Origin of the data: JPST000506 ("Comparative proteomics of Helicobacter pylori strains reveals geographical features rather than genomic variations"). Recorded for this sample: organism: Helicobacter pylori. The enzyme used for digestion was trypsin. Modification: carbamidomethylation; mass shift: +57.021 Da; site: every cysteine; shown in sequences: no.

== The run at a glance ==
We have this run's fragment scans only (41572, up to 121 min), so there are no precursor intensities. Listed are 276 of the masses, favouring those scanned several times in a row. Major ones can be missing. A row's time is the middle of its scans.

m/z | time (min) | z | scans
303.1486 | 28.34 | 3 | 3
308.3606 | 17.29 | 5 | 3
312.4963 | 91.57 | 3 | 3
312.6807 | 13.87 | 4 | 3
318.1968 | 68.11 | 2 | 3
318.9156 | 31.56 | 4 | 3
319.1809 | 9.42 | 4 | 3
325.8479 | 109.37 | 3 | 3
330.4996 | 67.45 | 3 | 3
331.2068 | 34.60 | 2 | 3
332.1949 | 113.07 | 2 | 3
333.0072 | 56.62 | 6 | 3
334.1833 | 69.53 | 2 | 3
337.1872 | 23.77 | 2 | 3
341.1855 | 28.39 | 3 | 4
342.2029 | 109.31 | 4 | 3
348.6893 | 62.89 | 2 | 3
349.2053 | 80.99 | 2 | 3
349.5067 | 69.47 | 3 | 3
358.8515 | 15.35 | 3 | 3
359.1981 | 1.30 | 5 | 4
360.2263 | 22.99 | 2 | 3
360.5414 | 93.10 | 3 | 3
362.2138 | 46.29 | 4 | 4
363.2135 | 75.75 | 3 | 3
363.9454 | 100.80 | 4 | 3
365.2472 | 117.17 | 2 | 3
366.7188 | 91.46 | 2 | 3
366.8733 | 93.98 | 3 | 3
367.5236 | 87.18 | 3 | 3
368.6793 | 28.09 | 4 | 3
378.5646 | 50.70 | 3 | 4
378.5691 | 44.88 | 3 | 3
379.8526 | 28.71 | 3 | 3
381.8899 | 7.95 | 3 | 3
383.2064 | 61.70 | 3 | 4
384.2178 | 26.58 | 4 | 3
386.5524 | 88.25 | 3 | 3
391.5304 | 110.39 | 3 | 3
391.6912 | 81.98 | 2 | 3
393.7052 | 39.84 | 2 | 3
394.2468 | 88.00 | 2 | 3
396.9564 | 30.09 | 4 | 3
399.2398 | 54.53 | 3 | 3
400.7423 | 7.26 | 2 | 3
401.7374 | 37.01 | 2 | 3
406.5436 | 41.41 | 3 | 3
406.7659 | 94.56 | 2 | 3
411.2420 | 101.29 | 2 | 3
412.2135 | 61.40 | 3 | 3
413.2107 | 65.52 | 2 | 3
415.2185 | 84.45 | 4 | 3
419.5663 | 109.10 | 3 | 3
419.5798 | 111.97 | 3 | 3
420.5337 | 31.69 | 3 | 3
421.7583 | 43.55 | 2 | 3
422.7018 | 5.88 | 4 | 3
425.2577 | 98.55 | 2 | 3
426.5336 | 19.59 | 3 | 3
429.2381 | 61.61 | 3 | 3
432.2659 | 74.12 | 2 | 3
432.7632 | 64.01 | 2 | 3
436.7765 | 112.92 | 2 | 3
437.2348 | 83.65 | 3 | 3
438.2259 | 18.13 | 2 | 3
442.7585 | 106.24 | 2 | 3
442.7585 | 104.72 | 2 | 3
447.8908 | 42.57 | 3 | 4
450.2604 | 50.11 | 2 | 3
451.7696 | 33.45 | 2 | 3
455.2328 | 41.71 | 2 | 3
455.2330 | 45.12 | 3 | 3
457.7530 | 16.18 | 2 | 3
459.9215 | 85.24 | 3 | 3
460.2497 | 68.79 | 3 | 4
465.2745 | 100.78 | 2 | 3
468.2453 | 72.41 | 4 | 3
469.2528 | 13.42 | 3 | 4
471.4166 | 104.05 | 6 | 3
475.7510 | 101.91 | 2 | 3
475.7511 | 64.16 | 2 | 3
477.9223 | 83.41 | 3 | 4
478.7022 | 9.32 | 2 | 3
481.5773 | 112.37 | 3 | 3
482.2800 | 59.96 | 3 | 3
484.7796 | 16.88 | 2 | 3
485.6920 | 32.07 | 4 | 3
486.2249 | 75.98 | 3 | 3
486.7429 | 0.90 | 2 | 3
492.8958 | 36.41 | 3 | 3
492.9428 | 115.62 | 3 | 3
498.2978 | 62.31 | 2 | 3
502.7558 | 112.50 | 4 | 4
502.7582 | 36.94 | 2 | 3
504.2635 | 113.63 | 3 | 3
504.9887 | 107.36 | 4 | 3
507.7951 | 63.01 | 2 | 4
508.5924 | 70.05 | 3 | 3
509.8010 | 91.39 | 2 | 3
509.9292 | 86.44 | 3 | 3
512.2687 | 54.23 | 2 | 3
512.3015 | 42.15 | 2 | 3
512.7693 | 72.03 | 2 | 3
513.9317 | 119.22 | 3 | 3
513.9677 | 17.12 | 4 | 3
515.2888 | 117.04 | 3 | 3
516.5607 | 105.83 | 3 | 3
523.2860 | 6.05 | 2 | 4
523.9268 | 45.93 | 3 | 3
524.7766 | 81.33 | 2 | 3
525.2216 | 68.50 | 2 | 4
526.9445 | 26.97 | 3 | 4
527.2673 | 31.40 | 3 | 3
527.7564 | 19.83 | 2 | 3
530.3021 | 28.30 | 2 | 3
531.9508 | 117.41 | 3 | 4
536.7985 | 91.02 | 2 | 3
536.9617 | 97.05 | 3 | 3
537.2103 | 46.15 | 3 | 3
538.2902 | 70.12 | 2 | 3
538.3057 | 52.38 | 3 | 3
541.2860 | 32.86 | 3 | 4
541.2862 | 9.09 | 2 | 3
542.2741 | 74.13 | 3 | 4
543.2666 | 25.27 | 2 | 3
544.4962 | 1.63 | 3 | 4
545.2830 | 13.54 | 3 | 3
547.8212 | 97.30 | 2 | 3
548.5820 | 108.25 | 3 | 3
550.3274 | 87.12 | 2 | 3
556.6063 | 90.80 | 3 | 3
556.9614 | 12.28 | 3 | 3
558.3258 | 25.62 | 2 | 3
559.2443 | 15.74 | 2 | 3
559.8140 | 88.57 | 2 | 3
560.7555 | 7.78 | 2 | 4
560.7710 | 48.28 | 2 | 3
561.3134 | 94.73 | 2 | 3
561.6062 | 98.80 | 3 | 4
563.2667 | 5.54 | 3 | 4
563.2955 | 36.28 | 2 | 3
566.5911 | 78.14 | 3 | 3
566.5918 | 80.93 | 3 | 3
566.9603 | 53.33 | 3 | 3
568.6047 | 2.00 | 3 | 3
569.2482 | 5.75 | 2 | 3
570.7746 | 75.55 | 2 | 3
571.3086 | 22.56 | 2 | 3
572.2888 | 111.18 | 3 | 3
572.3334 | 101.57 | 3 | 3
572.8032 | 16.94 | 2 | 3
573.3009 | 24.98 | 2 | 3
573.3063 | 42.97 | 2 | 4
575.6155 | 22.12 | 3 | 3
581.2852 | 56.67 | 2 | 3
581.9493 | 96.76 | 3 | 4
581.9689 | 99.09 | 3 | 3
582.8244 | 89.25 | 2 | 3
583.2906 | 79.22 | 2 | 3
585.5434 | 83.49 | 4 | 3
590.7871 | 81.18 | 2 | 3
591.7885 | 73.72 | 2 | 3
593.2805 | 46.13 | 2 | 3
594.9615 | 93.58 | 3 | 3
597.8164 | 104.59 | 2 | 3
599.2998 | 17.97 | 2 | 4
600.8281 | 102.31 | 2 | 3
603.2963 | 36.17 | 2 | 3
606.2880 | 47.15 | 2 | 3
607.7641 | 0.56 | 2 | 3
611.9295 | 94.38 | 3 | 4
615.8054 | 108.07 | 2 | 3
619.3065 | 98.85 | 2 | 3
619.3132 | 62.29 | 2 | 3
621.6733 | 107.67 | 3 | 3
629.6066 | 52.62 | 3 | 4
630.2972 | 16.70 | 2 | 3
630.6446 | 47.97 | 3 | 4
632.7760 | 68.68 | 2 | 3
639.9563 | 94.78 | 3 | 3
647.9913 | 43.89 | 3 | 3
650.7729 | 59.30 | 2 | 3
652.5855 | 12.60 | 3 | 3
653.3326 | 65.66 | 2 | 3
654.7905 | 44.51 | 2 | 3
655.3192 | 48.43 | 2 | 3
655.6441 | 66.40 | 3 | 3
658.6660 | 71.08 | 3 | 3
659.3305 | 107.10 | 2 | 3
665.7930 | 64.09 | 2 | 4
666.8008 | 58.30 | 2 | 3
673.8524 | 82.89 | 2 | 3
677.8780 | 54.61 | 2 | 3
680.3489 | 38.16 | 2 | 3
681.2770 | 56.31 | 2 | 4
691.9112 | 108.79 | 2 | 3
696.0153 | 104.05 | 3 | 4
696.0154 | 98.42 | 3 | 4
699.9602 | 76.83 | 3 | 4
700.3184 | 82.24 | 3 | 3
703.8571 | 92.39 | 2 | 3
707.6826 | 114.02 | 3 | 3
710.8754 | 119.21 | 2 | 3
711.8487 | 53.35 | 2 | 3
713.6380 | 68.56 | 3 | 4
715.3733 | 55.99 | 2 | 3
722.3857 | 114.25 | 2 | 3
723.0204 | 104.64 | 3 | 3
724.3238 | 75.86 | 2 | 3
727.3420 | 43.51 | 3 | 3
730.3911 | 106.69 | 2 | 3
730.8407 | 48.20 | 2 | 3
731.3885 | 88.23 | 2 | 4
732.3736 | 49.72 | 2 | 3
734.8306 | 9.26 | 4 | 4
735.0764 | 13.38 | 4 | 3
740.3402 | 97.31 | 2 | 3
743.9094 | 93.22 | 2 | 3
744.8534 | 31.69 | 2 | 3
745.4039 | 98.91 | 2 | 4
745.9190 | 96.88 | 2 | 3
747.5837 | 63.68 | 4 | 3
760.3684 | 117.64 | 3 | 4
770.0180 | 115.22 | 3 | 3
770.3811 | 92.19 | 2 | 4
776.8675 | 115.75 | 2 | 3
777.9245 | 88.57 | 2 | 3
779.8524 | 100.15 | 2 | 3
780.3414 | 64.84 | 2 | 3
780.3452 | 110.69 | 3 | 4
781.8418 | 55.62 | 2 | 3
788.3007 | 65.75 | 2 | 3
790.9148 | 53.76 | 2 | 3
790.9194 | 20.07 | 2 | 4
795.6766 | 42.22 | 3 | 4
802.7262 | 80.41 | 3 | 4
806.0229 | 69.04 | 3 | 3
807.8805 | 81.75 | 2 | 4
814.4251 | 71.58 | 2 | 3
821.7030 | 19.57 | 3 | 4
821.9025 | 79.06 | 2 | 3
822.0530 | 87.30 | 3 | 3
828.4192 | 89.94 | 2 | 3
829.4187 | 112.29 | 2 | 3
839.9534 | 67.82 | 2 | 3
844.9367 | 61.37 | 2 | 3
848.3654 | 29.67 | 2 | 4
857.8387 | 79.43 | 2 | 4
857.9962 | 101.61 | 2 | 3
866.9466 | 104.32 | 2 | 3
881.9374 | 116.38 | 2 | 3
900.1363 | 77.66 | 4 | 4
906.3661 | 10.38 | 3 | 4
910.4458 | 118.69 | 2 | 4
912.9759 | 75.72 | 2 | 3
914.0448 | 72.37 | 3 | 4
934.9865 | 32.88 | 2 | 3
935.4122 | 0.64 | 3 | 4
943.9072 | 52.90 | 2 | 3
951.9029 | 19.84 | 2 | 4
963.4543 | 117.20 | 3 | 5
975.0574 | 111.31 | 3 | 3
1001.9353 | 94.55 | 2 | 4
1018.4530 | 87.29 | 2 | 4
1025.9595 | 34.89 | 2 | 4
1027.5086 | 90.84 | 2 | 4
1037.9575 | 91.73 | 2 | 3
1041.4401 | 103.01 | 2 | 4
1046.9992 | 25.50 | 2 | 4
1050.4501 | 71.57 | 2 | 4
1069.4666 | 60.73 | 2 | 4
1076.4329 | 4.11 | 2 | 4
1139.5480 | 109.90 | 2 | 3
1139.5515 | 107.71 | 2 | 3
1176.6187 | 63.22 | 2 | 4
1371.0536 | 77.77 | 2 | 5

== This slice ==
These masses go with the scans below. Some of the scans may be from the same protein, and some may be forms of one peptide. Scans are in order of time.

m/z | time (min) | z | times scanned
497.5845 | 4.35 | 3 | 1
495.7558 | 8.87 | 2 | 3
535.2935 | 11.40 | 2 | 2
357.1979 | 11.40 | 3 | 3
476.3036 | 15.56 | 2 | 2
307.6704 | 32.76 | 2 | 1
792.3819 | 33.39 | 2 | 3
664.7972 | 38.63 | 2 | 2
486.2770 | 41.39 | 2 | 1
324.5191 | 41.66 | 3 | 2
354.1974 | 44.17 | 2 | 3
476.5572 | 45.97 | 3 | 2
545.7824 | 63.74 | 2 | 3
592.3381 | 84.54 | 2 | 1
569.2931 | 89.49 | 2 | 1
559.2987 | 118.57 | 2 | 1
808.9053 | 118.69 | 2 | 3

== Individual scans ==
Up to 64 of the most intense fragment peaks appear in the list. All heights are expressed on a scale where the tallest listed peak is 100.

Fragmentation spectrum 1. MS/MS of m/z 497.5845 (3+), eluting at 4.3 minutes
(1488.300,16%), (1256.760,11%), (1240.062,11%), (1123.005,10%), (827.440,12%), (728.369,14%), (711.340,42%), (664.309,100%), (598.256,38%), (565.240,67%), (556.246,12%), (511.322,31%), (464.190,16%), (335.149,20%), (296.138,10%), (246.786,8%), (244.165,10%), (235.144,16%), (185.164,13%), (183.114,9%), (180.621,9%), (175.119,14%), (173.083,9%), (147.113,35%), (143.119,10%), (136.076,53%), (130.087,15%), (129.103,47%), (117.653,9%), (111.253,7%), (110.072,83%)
Identified fragments: 664.309 y_5, 565.240 y_4, 711.340 b_6-NH3, 598.256 b_5-NH3, 335.149 y_2, 464.190 y_3, 728.369 b_6, 175.119 y_1, 827.440 b_7
Leading candidate: QTDRNLVVTECR
Estimated confidence: 0.99

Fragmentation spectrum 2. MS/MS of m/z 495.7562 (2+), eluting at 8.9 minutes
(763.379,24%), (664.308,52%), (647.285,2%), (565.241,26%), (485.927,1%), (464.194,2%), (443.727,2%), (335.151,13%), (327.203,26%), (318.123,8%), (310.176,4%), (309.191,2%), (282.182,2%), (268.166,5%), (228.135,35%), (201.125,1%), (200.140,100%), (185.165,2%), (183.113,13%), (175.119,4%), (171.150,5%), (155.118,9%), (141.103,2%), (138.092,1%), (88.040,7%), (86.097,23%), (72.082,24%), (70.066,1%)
Relative to scan 1, the neutral mass is about 500.23 Da lighter. Recurring here: that scan's y_1, y_2, y_3, y_4 and y_5. Moved by the same mass: that scan's b_6 to 228.135 (b_2 here), b_7 to 327.203 (b_3 here).
Identified fragments: 200.140 a_2, 664.308 y_5, 228.135 b_2, 327.203 b_3, 565.241 y_4, 763.379 y_6, 72.082 immonium V, 86.097 immonium L/I, 183.113 internal VT-H2O, 335.151 y_2, 318.123 y_2-NH3, 310.176 b_3-NH3, 175.119 y_1, 647.285 y_5-NH3, 464.194 y_3, 309.191 b_3-H2O, 201.125 internal VT
Leading candidate: NLVVTECR
Estimated confidence: 0.99

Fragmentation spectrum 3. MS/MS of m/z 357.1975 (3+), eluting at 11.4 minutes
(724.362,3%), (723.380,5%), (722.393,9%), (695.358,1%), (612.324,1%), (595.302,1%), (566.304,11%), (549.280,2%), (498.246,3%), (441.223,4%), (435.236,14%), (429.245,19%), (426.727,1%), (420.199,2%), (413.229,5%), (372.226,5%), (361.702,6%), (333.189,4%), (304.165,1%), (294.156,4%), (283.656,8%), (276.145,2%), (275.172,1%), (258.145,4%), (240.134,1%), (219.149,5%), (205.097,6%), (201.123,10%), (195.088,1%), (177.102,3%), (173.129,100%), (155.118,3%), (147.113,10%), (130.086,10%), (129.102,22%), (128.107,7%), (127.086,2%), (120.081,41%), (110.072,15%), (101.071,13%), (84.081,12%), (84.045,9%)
Identified fragments: 173.129 a_2, 120.081 immonium F, 129.102 y_1-H2O, 429.245 y_4, 110.072 immonium H, 435.236 y_8^2, 101.071 immonium Q, 84.081 immonium K-NH3, 566.304 y_5, 130.086 y_1-NH3, 147.113 y_1, 201.123 b_2, 722.393 y_7, 84.045 immonium Q-NH3, 283.656 y_5^2, 205.097 internal FG, 361.702 y_7^2, 372.226 y_3, 294.156 internal GVH, 333.189 y_6^2, 258.145 y_2-NH3, 441.223 internal FGVH, 177.102 internal FG-CO, 549.280 y_5-NH3, 420.199 internal HGPQ, 195.088 internal HG, 304.165 internal VFG, 275.172 y_2
Leading candidate: TVFGVHGPQK
Estimated confidence: 0.99

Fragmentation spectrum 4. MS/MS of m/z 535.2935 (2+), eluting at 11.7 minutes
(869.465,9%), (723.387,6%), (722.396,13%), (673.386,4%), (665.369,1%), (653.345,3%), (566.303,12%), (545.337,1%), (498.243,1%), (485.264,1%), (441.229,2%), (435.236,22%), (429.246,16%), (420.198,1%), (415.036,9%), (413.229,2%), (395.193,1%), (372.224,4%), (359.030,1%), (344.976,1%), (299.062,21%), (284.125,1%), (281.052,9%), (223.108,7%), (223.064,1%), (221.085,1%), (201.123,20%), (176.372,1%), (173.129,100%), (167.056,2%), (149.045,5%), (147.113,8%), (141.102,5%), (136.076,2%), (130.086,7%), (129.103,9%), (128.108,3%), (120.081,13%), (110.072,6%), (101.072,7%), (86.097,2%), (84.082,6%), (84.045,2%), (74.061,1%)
The same neutral mass as scan 3, at another charge and at about the same time. Recurring here: that scan's b_2, y_1, y_3, y_4, y_5, y_7 and y_8^2.
Identified fragments: 173.129 a_2, 435.236 y_8^2, 201.123 b_2, 429.246 y_4, 120.081 immonium F, 722.396 y_7, 566.303 y_5, 129.103 y_1-H2O, 869.465 y_8, 147.113 y_1, 130.086 y_1-NH3, 101.072 immonium Q, 110.072 immonium H, 84.082 immonium K-NH3, 372.224 y_3, 441.229 internal FGVH, 84.045 immonium Q-NH3, 665.369 y_6, 420.198 internal HGPQ, 74.061 a_1
Leading candidate: TVFGVHGPQK
Estimated confidence: 0.99

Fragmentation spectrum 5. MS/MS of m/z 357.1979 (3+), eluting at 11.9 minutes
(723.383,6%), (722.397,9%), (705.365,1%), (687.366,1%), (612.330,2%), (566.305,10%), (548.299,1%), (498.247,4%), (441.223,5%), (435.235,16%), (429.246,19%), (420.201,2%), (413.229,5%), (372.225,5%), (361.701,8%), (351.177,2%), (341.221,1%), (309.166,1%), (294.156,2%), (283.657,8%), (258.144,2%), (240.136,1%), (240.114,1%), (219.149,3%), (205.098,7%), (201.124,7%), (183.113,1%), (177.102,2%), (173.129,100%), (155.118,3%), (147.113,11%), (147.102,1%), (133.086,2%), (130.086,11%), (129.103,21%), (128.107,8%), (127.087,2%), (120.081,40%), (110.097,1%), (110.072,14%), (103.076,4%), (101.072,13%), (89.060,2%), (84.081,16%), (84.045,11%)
Same neutral mass as scan 4, at another charge and at about the same time. Shared peaks include scan 4's b_2, y_1, y_3, y_4, y_5, y_7 and y_8^2.
Identified fragments: 173.129 a_2, 120.081 immonium F, 129.103 y_1-H2O, 429.246 y_4, 435.235 y_8^2, 84.081 immonium K-NH3, 110.072 immonium H, 101.072 immonium Q, 147.113 y_1, 84.045 immonium Q-NH3, 130.086 y_1-NH3, 566.305 y_5, 722.397 y_7, 283.657 y_5^2, 361.701 y_7^2, 201.124 b_2, 205.098 internal FG, 441.223 internal FGVH, 372.225 y_3, 177.102 internal FG-CO, 420.201 internal HGPQ, 351.177 internal GVHG, 294.156 internal GVH, 258.144 y_2-NH3, 705.365 y_7-NH3, 183.113 b_2-H2O
Leading candidate: TVFGVHGPQK
Estimated confidence: 0.99

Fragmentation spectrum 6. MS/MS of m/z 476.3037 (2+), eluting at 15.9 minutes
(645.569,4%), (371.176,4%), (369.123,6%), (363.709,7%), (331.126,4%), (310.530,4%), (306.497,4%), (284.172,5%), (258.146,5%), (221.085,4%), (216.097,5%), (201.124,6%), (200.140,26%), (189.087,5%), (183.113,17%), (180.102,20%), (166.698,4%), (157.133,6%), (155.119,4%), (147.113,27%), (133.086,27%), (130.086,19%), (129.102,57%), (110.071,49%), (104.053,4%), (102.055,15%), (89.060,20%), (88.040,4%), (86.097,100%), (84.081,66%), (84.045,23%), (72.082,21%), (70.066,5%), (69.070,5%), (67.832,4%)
Identified fragments: none made
Leading candidate: unidentified

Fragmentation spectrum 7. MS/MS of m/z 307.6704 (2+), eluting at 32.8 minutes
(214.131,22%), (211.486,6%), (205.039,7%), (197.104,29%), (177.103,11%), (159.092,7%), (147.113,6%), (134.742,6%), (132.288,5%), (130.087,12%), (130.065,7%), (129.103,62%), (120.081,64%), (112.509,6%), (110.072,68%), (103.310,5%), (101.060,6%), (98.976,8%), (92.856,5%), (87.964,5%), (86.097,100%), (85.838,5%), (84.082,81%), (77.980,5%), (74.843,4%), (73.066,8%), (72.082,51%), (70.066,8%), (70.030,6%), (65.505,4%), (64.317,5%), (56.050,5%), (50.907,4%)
Identified fragments: none made
Leading candidate: no reliable match

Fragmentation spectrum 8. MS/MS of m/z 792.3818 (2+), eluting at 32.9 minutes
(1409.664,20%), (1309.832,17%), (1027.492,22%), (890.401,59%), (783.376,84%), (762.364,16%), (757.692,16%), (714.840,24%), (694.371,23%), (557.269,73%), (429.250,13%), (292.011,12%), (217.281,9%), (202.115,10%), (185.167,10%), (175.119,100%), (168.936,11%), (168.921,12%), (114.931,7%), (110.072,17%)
Identified fragments: 175.119 y_1, 783.376 precursor-H2O^2, 557.269 b_5, 890.401 b_8, 694.371 y_5, 1027.492 y_8, 1409.664 b_12
Leading candidate: VREGDAFDEAYRR
Estimated confidence: 0.90

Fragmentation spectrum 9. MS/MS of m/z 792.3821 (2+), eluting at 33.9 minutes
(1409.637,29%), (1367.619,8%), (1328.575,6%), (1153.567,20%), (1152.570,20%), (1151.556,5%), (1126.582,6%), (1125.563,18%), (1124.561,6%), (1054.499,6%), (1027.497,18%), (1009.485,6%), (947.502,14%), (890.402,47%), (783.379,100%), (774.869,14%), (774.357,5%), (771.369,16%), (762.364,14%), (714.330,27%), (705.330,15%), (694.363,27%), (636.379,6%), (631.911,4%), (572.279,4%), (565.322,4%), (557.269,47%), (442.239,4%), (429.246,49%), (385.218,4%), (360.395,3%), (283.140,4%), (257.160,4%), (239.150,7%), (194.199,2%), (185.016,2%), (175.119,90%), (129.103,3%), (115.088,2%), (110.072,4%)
Same precursor as scan 8. Shared peaks include that scan's b_5, b_8, b_12, y_1, y_5 and y_8.
Identified fragments: 783.379 precursor-H2O^2, 175.119 y_1, 890.402 b_8, 557.269 b_5, 1409.637 b_12, 694.363 y_5, 1027.497 y_8, 705.330 b_12^2, 239.150 b_2-NH3, 1009.485 y_8-H2O, 1328.575 y_11, 565.322 y_4, 385.218 b_3, 442.239 b_4
Leading candidate: VREGDAFDEAYRR
Estimated confidence: 0.99

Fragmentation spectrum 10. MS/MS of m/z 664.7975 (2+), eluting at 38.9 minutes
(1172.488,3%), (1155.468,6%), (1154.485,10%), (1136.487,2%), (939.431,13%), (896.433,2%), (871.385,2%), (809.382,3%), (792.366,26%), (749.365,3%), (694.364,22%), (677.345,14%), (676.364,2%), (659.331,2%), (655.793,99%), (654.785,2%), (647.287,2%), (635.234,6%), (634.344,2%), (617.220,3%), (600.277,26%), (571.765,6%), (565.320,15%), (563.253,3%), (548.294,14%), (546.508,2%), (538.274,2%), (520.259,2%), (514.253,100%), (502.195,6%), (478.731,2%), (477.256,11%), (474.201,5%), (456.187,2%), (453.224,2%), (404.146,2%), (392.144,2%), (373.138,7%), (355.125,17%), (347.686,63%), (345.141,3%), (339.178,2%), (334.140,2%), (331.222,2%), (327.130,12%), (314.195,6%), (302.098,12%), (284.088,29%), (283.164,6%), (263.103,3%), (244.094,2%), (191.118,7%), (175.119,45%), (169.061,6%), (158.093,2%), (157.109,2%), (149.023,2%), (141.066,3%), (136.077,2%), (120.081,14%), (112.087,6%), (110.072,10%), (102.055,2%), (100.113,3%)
Against scan 8, this peptide measures about 255.17 Da lighter. The peaks in common include that scan's y_1 and y_5. Shifted by that mass: that scan's b_5 to 302.098 (b_3 here), b_8 to 635.234 (b_6 here), b_12 to 1154.485 (b_10 here).
Identified fragments: 514.253 y_8^2, 655.793 precursor-H2O^2, 347.686 y_5^2, 175.119 y_1, 284.088 b_3-H2O, 600.277 y_10^2, 792.366 y_6-NH3, 694.364 y_5, 355.125 b_4-H2O, 565.320 y_4, 677.345 y_5-NH3, 120.081 immonium F, 548.294 y_4-NH3, 939.431 y_7-NH3, 302.098 b_3, 477.256 y_3-NH3, 1154.485 b_10, 373.138 b_4, 502.195 b_5-H2O, 635.234 b_6, 112.087 immonium R-NH3, 169.061 b_2-H2O, 571.765 y_9^2, 314.195 y_2-NH3, 617.220 b_6-H2O, 809.382 y_6, 563.253 y_9-NH3^2, 345.141 a_4, 263.103 internal FD, 478.731 y_7^2, 676.364 y_5-H2O, 102.055 a_1, 339.178 y_5-NH3^2, 244.094 internal GDA, 157.109 y_1-H2O, 158.093 y_1-NH3, 331.222 y_2, 392.144 internal FDE, 136.077 immonium Y, 334.140 internal DAF
Leading candidate: EGDAFDEAYRR
Estimated confidence: 0.99

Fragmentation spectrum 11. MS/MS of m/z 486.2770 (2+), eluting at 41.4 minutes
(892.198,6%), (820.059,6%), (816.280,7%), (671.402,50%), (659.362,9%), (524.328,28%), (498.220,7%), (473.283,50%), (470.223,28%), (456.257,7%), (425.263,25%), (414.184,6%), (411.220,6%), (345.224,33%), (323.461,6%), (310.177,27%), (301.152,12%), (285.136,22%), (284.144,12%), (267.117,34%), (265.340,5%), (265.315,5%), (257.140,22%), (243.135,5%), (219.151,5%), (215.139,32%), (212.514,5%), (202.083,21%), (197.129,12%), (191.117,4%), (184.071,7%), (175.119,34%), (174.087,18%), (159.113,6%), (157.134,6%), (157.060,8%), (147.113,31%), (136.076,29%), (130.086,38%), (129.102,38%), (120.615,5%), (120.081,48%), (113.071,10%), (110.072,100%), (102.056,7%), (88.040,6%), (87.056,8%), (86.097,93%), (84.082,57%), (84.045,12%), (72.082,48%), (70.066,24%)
Identified fragments: 110.072 immonium H, 86.097 immonium L/I, 671.402 y_5, 72.082 immonium V, 120.081 immonium F, 175.119 y_1, 524.328 y_4, 425.263 y_3, 202.083 b_2, 174.087 a_2, 301.152 b_3, 87.056 a_1, 184.071 b_2-H2O
Leading candidate: NSVFVHIR
Estimated confidence: 0.95

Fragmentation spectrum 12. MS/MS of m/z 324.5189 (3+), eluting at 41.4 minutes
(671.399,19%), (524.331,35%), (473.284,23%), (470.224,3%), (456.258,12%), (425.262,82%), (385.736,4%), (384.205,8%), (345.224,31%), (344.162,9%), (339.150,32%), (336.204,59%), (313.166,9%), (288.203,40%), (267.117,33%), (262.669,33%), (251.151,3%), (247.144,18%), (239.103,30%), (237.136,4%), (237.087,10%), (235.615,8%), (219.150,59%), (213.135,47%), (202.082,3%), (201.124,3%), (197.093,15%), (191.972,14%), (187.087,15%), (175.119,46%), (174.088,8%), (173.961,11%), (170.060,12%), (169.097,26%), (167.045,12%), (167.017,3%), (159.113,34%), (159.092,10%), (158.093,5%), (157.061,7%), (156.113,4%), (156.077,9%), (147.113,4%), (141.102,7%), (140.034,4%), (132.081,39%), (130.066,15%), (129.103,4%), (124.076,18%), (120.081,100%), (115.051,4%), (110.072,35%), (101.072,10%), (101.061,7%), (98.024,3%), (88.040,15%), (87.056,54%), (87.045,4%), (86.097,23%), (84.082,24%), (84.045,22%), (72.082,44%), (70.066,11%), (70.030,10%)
The same neutral mass as scan 11, in a different charge state and at about the same time. Shared peaks include scan 11's b_2, y_1, y_3, y_4 and y_5.
Identified fragments: 120.081 immonium F, 425.262 y_3, 219.150 internal VF-CO, 336.204 y_5^2, 87.056 a_1, 213.135 y_3^2, 175.119 y_1, 72.082 immonium V, 288.203 y_2, 110.072 immonium H, 524.331 y_4, 262.669 y_4^2, 86.097 immonium L/I, 671.399 y_5, 247.144 internal VF, 174.088 a_2, 384.205 internal FVH, 158.093 y_1-NH3, 237.136 internal VH, 385.736 y_6^2, 202.082 b_2, 251.151 internal HI
Leading candidate: NSVFVHIR
Estimated confidence: 0.99

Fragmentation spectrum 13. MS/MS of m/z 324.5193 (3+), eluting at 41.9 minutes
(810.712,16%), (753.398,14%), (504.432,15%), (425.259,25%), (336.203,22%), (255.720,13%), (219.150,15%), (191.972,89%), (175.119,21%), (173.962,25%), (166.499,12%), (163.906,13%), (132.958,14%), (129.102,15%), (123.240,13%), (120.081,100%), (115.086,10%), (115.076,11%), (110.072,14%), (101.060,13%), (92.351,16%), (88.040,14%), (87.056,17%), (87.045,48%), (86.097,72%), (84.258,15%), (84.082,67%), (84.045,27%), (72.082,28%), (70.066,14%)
The same precursor as scan 12. Shared peaks include that scan's y_1, y_3 and y_5^2.
Identified fragments: 120.081 immonium F, 86.097 immonium L/I, 72.082 immonium V, 425.259 y_3, 336.203 y_5^2, 175.119 y_1, 87.056 a_1, 110.072 immonium H
Leading candidate: NSVFVHIR
Estimated confidence: 0.85
Not ruled out: something else, 0.15

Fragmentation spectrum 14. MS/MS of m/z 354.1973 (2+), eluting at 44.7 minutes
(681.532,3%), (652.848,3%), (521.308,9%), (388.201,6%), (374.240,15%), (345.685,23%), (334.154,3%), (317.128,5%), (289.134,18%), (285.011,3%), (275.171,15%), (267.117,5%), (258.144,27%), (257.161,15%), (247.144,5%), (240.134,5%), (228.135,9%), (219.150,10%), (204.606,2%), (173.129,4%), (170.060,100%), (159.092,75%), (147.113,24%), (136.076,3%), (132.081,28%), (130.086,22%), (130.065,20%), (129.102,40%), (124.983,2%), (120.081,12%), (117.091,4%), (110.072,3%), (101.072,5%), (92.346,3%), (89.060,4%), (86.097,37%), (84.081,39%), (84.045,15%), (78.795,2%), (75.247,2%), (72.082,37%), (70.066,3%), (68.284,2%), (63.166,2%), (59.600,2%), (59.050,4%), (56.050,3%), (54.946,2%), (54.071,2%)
Identified fragments: none made
Leading candidate: no peptide assigned

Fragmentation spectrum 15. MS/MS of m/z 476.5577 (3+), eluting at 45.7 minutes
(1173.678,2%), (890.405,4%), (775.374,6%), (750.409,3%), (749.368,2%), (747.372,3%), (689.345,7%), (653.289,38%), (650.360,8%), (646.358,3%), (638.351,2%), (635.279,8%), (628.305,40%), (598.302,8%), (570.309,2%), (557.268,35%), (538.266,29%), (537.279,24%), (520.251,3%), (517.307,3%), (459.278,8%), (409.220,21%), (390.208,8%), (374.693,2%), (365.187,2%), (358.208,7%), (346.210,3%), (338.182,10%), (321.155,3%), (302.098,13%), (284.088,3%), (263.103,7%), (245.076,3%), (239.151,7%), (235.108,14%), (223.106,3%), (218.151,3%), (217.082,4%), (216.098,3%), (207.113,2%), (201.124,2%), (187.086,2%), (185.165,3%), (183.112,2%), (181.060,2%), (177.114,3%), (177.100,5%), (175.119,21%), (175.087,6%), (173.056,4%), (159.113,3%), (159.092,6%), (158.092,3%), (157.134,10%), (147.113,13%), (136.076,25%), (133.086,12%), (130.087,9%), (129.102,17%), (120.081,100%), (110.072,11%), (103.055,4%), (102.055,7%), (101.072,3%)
Compared with scan 8, the neutral mass is about 156.10 Da lighter. Shared peaks include scan 8's b_5, b_8 and y_1. Moved by the same mass: scan 8's y_5 to 538.266 (y_4 here).
Identified fragments: 120.081 b_2-NH3^2, 628.305 b_6, 653.289 y_5, 557.268 b_5, 538.266 y_4, 136.076 immonium Y, 409.220 y_3, 175.119 y_1, 235.108 internal AY, 302.098 internal EGD, 338.182 y_2, 635.279 y_5-H2O, 263.103 internal FD, 102.055 immonium E, 239.151 b_2-NH3, 775.374 b_7, 173.056 internal GD, 217.082 internal DE-CO, 890.405 b_8, 158.092 y_1-NH3, 520.251 y_4-H2O, 245.076 internal DE, 321.155 y_2-NH3, 284.088 internal EGD-H2O, 207.113 internal AY-CO
Leading candidate: VREGDAFDEAYR
Estimated confidence: 0.99

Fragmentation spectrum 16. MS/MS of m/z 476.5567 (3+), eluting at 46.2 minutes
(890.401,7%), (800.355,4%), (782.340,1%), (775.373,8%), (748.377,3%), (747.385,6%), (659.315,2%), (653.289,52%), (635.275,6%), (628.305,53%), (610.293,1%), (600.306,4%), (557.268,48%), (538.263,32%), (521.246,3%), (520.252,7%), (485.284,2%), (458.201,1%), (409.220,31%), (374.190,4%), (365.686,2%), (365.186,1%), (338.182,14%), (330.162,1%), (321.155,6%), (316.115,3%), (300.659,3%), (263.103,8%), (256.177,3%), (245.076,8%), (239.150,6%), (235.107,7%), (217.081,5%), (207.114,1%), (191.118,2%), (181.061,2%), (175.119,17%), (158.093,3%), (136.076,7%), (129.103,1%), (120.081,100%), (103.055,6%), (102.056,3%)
Same precursor as scan 15. The peaks in common include that scan's b_6, b_7, b_8, y_1, y_2, y_3, y_4 and y_5.
Identified fragments: 120.081 b_2-NH3^2, 628.305 b_6, 653.289 y_5, 557.268 b_5, 538.263 y_4, 409.220 y_3, 175.119 y_1, 338.182 y_2, 775.373 b_7, 263.103 internal FD, 245.076 internal DE, 520.252 y_4-H2O, 136.076 immonium Y, 235.107 internal AY, 890.401 b_8, 239.150 b_2-NH3, 635.275 y_5-H2O, 321.155 y_2-NH3, 217.081 internal DE-CO, 600.306 a_6, 800.355 y_6, 158.093 y_1-NH3, 256.177 b_2, 316.115 internal DEA, 102.056 immonium E, 207.114 internal AY-CO, 782.340 y_6-H2O, 610.293 b_6-H2O, 458.201 internal REGD
Leading candidate: VREGDAFDEAYR
Estimated confidence: 0.99

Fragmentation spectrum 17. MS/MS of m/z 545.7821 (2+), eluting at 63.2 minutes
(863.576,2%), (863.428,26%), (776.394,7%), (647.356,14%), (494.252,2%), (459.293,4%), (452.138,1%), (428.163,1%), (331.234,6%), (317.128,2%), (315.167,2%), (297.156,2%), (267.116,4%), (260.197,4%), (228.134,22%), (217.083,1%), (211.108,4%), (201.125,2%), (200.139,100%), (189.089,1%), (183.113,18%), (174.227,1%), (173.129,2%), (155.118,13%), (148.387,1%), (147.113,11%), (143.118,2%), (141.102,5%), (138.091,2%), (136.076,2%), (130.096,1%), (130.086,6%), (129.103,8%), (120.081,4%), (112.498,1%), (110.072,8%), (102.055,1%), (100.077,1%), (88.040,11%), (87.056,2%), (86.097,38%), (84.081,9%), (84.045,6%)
Identified fragments: 200.139 a_2, 86.097 immonium L/I, 863.428 y_8, 228.134 b_2, 183.113 internal LS-H2O, 647.356 y_6, 147.113 y_1, 84.081 immonium K-NH3, 129.103 y_1-H2O, 776.394 y_7, 130.086 y_1-NH3, 331.234 y_3, 84.045 immonium E-H2O, 211.108 b_2-NH3, 459.293 y_4, 260.197 y_2, 315.167 b_3, 317.128 internal GMQ, 87.056 a_1, 201.125 internal LS, 297.156 b_3-H2O, 173.129 internal LS-CO, 102.055 immonium E, 217.083 internal SE
Leading candidate: NLSEGMQALK
Estimated confidence: 0.99

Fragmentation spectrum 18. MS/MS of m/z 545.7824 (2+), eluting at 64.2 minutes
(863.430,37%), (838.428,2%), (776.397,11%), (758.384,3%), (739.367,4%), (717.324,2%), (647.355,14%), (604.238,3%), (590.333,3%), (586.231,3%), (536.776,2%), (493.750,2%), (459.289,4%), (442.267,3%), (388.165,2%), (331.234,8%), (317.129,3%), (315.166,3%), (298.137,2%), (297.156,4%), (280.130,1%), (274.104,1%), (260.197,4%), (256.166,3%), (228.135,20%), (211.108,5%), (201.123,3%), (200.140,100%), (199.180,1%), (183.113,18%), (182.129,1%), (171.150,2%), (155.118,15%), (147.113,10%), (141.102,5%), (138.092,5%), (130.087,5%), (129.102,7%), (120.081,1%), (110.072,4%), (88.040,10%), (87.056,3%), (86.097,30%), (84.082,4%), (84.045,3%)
Same precursor as scan 17. The peaks in common include scan 17's b_3, y_1, y_2, y_3, y_4, y_6, y_7 and y_8.
Identified fragments: 200.140 a_2, 863.430 y_8, 86.097 immonium L/I, 228.135 b_2, 183.113 internal LS-H2O, 647.355 y_6, 776.397 y_7, 147.113 y_1, 331.234 y_3, 129.102 y_1-H2O, 130.087 y_1-NH3, 211.108 b_2-NH3, 84.082 immonium K-NH3, 459.289 y_4, 260.197 y_2, 297.156 b_3-H2O, 590.333 y_5, 87.056 a_1, 201.123 internal LS, 317.129 internal GMQ, 758.384 y_7-H2O, 315.166 b_3, 84.045 immonium E-H2O, 442.267 y_4-NH3, 536.776 precursor-H2O^2, 388.165 internal GMQA, 298.137 b_3-NH3, 274.104 internal SEG
Leading candidate: NLSEGMQALK
Estimated confidence: 0.99

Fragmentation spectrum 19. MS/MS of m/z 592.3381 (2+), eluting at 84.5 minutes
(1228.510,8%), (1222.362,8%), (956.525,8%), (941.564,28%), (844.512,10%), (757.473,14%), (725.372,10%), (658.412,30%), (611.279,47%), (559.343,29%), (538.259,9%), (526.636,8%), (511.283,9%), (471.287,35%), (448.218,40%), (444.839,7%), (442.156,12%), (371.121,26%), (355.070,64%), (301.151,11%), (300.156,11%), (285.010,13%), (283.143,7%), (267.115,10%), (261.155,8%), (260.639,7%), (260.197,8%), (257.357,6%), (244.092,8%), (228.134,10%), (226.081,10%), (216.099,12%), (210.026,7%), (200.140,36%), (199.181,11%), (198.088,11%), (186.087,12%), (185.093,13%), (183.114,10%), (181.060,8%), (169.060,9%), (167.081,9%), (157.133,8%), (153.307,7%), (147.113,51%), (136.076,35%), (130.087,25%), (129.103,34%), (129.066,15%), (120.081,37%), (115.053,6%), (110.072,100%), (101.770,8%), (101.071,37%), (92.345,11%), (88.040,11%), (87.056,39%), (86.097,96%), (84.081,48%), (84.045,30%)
Identified fragments: 86.097 immonium L/I, 147.113 y_1, 84.081 immonium K-NH3, 87.056 immonium N, 101.071 a_2, 471.287 y_9^2, 129.103 y_1-H2O, 658.412 y_6, 559.343 y_5, 941.564 y_9, 130.087 y_1-NH3, 129.066 b_2, 757.473 y_7, 300.156 internal N(deam)AI, 226.081 b_3-NH3, 844.512 y_8, 260.197 y_2
Leading candidate: GANPSVVN(deam)AILK
Estimated confidence: 0.95

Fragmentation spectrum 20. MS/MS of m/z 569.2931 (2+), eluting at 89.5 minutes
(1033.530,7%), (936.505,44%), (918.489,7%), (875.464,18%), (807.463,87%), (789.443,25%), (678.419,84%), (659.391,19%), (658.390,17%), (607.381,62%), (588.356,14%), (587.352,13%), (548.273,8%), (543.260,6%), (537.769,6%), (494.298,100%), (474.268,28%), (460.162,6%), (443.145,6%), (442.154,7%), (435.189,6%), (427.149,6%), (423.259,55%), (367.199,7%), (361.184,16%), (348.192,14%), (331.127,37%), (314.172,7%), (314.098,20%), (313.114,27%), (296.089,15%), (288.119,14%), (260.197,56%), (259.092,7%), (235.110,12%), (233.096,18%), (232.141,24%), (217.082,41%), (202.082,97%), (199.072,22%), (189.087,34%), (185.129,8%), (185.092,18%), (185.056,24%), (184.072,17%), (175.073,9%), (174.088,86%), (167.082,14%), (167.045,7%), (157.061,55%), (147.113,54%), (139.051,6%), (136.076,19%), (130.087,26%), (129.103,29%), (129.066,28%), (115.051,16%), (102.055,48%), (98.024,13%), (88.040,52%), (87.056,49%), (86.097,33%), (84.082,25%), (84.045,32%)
Identified fragments: 494.298 y_4, 202.082 b_2, 807.463 y_7, 174.088 a_2, 678.419 y_6, 607.381 y_5, 260.197 y_2, 423.259 y_3, 147.113 y_1, 87.056 a_1, 102.055 immonium E, 936.505 y_8, 217.082 internal SE, 331.127 b_3, 189.087 internal SE-CO, 86.097 immonium L/I, 84.045 immonium E-H2O, 129.103 y_1-H2O, 313.114 b_3-H2O, 130.087 y_1-NH3, 84.082 immonium K-NH3, 185.056 b_2-NH3, 199.072 internal SE-H2O, 314.098 b_3-NH3, 136.076 immonium Y, 184.072 b_2-H2O, 348.192 internal IAY, 235.110 internal AY, 185.129 internal AI, 442.154 b_4-H2O, 918.489 y_8-H2O, 314.172 internal EAI, 259.092 internal EE, 443.145 b_4-NH3
Leading candidate: NSEEAIAYLK
Estimated confidence: 0.99
Further peaks fit a co-eluting peptide: EMSEAILEGR (2+, m/z 567.78): 232.141 y_2, 361.184 y_3, 474.268 y_4, 587.352 y_5, 658.390 y_6

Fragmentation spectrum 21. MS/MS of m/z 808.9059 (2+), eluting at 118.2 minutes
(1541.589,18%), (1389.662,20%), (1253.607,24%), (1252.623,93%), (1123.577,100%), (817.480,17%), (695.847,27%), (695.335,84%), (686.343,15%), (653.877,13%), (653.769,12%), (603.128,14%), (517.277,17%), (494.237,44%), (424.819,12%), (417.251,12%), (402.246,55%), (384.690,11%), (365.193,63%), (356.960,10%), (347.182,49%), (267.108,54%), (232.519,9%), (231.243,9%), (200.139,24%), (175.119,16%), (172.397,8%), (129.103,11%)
Identified fragments: 1123.577 y_10, 1252.623 y_11, 695.335 y_12^2, 365.193 b_3, 402.246 y_3, 267.108 internal HE, 347.182 b_3-H2O, 494.237 b_4, 200.139 a_2, 1389.662 y_12, 517.277 y_4, 175.119 y_1, 686.343 y_12-H2O^2
Leading candidate: NIHEGSYSLVDLNR
Estimated confidence: 0.90

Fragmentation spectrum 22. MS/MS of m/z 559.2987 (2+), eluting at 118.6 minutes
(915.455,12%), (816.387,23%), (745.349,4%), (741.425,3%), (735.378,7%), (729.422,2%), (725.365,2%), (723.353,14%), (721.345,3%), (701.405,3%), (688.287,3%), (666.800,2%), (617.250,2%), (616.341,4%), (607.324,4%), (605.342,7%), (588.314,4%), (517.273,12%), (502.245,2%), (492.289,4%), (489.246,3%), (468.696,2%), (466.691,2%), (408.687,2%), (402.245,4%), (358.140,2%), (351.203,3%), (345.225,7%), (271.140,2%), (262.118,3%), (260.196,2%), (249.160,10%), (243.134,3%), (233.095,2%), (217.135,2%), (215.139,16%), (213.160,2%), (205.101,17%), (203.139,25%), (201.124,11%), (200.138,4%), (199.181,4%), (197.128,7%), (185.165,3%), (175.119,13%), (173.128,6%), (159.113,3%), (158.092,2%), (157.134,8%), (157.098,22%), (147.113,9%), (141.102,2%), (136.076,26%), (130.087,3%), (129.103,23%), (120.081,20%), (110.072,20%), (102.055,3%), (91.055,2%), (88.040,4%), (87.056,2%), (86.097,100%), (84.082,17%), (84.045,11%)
Identified fragments: none made
Leading candidate: no peptide assigned

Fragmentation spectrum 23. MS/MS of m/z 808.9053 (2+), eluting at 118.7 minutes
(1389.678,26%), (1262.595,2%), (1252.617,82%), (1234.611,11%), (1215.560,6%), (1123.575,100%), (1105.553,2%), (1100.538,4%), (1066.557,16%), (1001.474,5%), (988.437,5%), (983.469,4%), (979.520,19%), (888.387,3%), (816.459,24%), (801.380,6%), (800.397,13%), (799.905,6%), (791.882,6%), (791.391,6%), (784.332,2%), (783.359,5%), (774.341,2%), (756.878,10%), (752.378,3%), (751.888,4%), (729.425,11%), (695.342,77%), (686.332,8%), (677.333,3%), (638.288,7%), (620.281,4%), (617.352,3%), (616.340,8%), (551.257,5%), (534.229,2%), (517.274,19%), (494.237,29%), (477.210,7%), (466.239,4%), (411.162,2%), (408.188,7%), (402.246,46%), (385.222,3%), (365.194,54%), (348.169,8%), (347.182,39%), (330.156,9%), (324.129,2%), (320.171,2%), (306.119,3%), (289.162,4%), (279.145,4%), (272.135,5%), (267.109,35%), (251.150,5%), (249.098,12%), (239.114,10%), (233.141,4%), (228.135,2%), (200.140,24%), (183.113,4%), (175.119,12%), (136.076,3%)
Same precursor as scan 21. Shared peaks include that scan's b_4, y_1, y_3, y_4, y_10, y_11, y_12 and y_12^2.
Identified fragments: 1123.575 y_10, 1252.617 y_11, 695.342 y_12^2, 365.194 b_3, 402.246 y_3, 347.182 b_3-H2O, 267.109 internal HE, 494.237 b_4, 1389.678 y_12, 816.459 y_7, 200.140 a_2, 979.520 y_8, 517.274 y_4, 1066.557 y_9, 800.397 precursor-NH3^2, 249.098 internal HE-H2O, 175.119 y_1, 729.425 y_6, 1234.611 y_11-H2O, 239.114 internal HE-CO, 616.340 y_5, 348.169 b_3-NH3, 686.332 y_12-H2O^2, 477.210 b_4-NH3, 638.288 b_6, 1215.560 b_11, 799.905 precursor-H2O^2, 551.257 b_5, 251.150 internal IH, 1001.474 b_9, 272.135 y_2-NH3, 620.281 b_6-H2O, 466.239 a_4, 751.888 y_13^2, 1100.538 b_10, 289.162 y_2, 385.222 y_3-NH3, 136.076 immonium Y, 888.387 b_8, 306.119 internal HEG-H2O, 228.135 b_2, 784.332 b_7-NH3, 411.162 internal HEGS, 324.129 internal HEG, 534.229 b_5-NH3
Leading candidate: NIHEGSYSLVDLNR
Estimated confidence: 0.99

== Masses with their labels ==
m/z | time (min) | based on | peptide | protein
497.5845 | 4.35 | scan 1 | QTDRNLVVTECR | rpsU
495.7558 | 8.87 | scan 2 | NLVVTECR | rpsU
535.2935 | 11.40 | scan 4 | TVFGVHGPQK | Lactate utilization protein C (A0A7K1P293)
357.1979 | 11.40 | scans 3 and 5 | TVFGVHGPQK | Lactate utilization protein C (A0A7K1P293)
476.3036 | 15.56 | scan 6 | unassigned | -
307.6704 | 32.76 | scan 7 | unassigned | -
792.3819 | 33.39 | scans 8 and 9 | VREGDAFDEAYRR | rpsU
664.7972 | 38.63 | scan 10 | EGDAFDEAYRR | rpsU
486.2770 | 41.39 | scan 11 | NSVFVHIR | Alpha-1,2-fucosyltransferase (A0A496JLA5)
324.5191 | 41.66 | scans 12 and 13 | NSVFVHIR | Alpha-1,2-fucosyltransferase (A0A496JLA5)
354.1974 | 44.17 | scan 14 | unassigned | -
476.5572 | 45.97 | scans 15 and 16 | VREGDAFDEAYR | rpsU
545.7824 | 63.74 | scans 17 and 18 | NLSEGMQALK | Lactate utilization protein C (A0A7K1P293)
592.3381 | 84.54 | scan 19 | GANPSVVN(deam)AILK | gatB
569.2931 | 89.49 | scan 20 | NSEEAIAYLK | gatB
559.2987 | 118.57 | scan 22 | unassigned | -
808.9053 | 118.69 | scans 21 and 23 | NIHEGSYSLVDLNR | gatB

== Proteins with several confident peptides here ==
- Scans 1, 2, 8, 9, 10, 15 and 16: 5 peptides of Small ribosomal subunit protein bS21 (rpsU, P56028). These scans cover residues 6-18 and 22-33 of its 70 residues.
- Scans 3, 4, 5, 17 and 18: 2 peptides of Lactate utilization protein C (F7218_07610, A0A7K1P293). These scans cover residues 159-168 and 196-205 of its 213 residues.
- Scans 19, 20, 21 and 23: 3 peptides of Aspartyl/glutamyl-tRNA(Asn/Gln) amidotransferase subunit B (gatB, O25372). These scans cover residues 130-143, 159-168 and 459-470 of its 474 residues.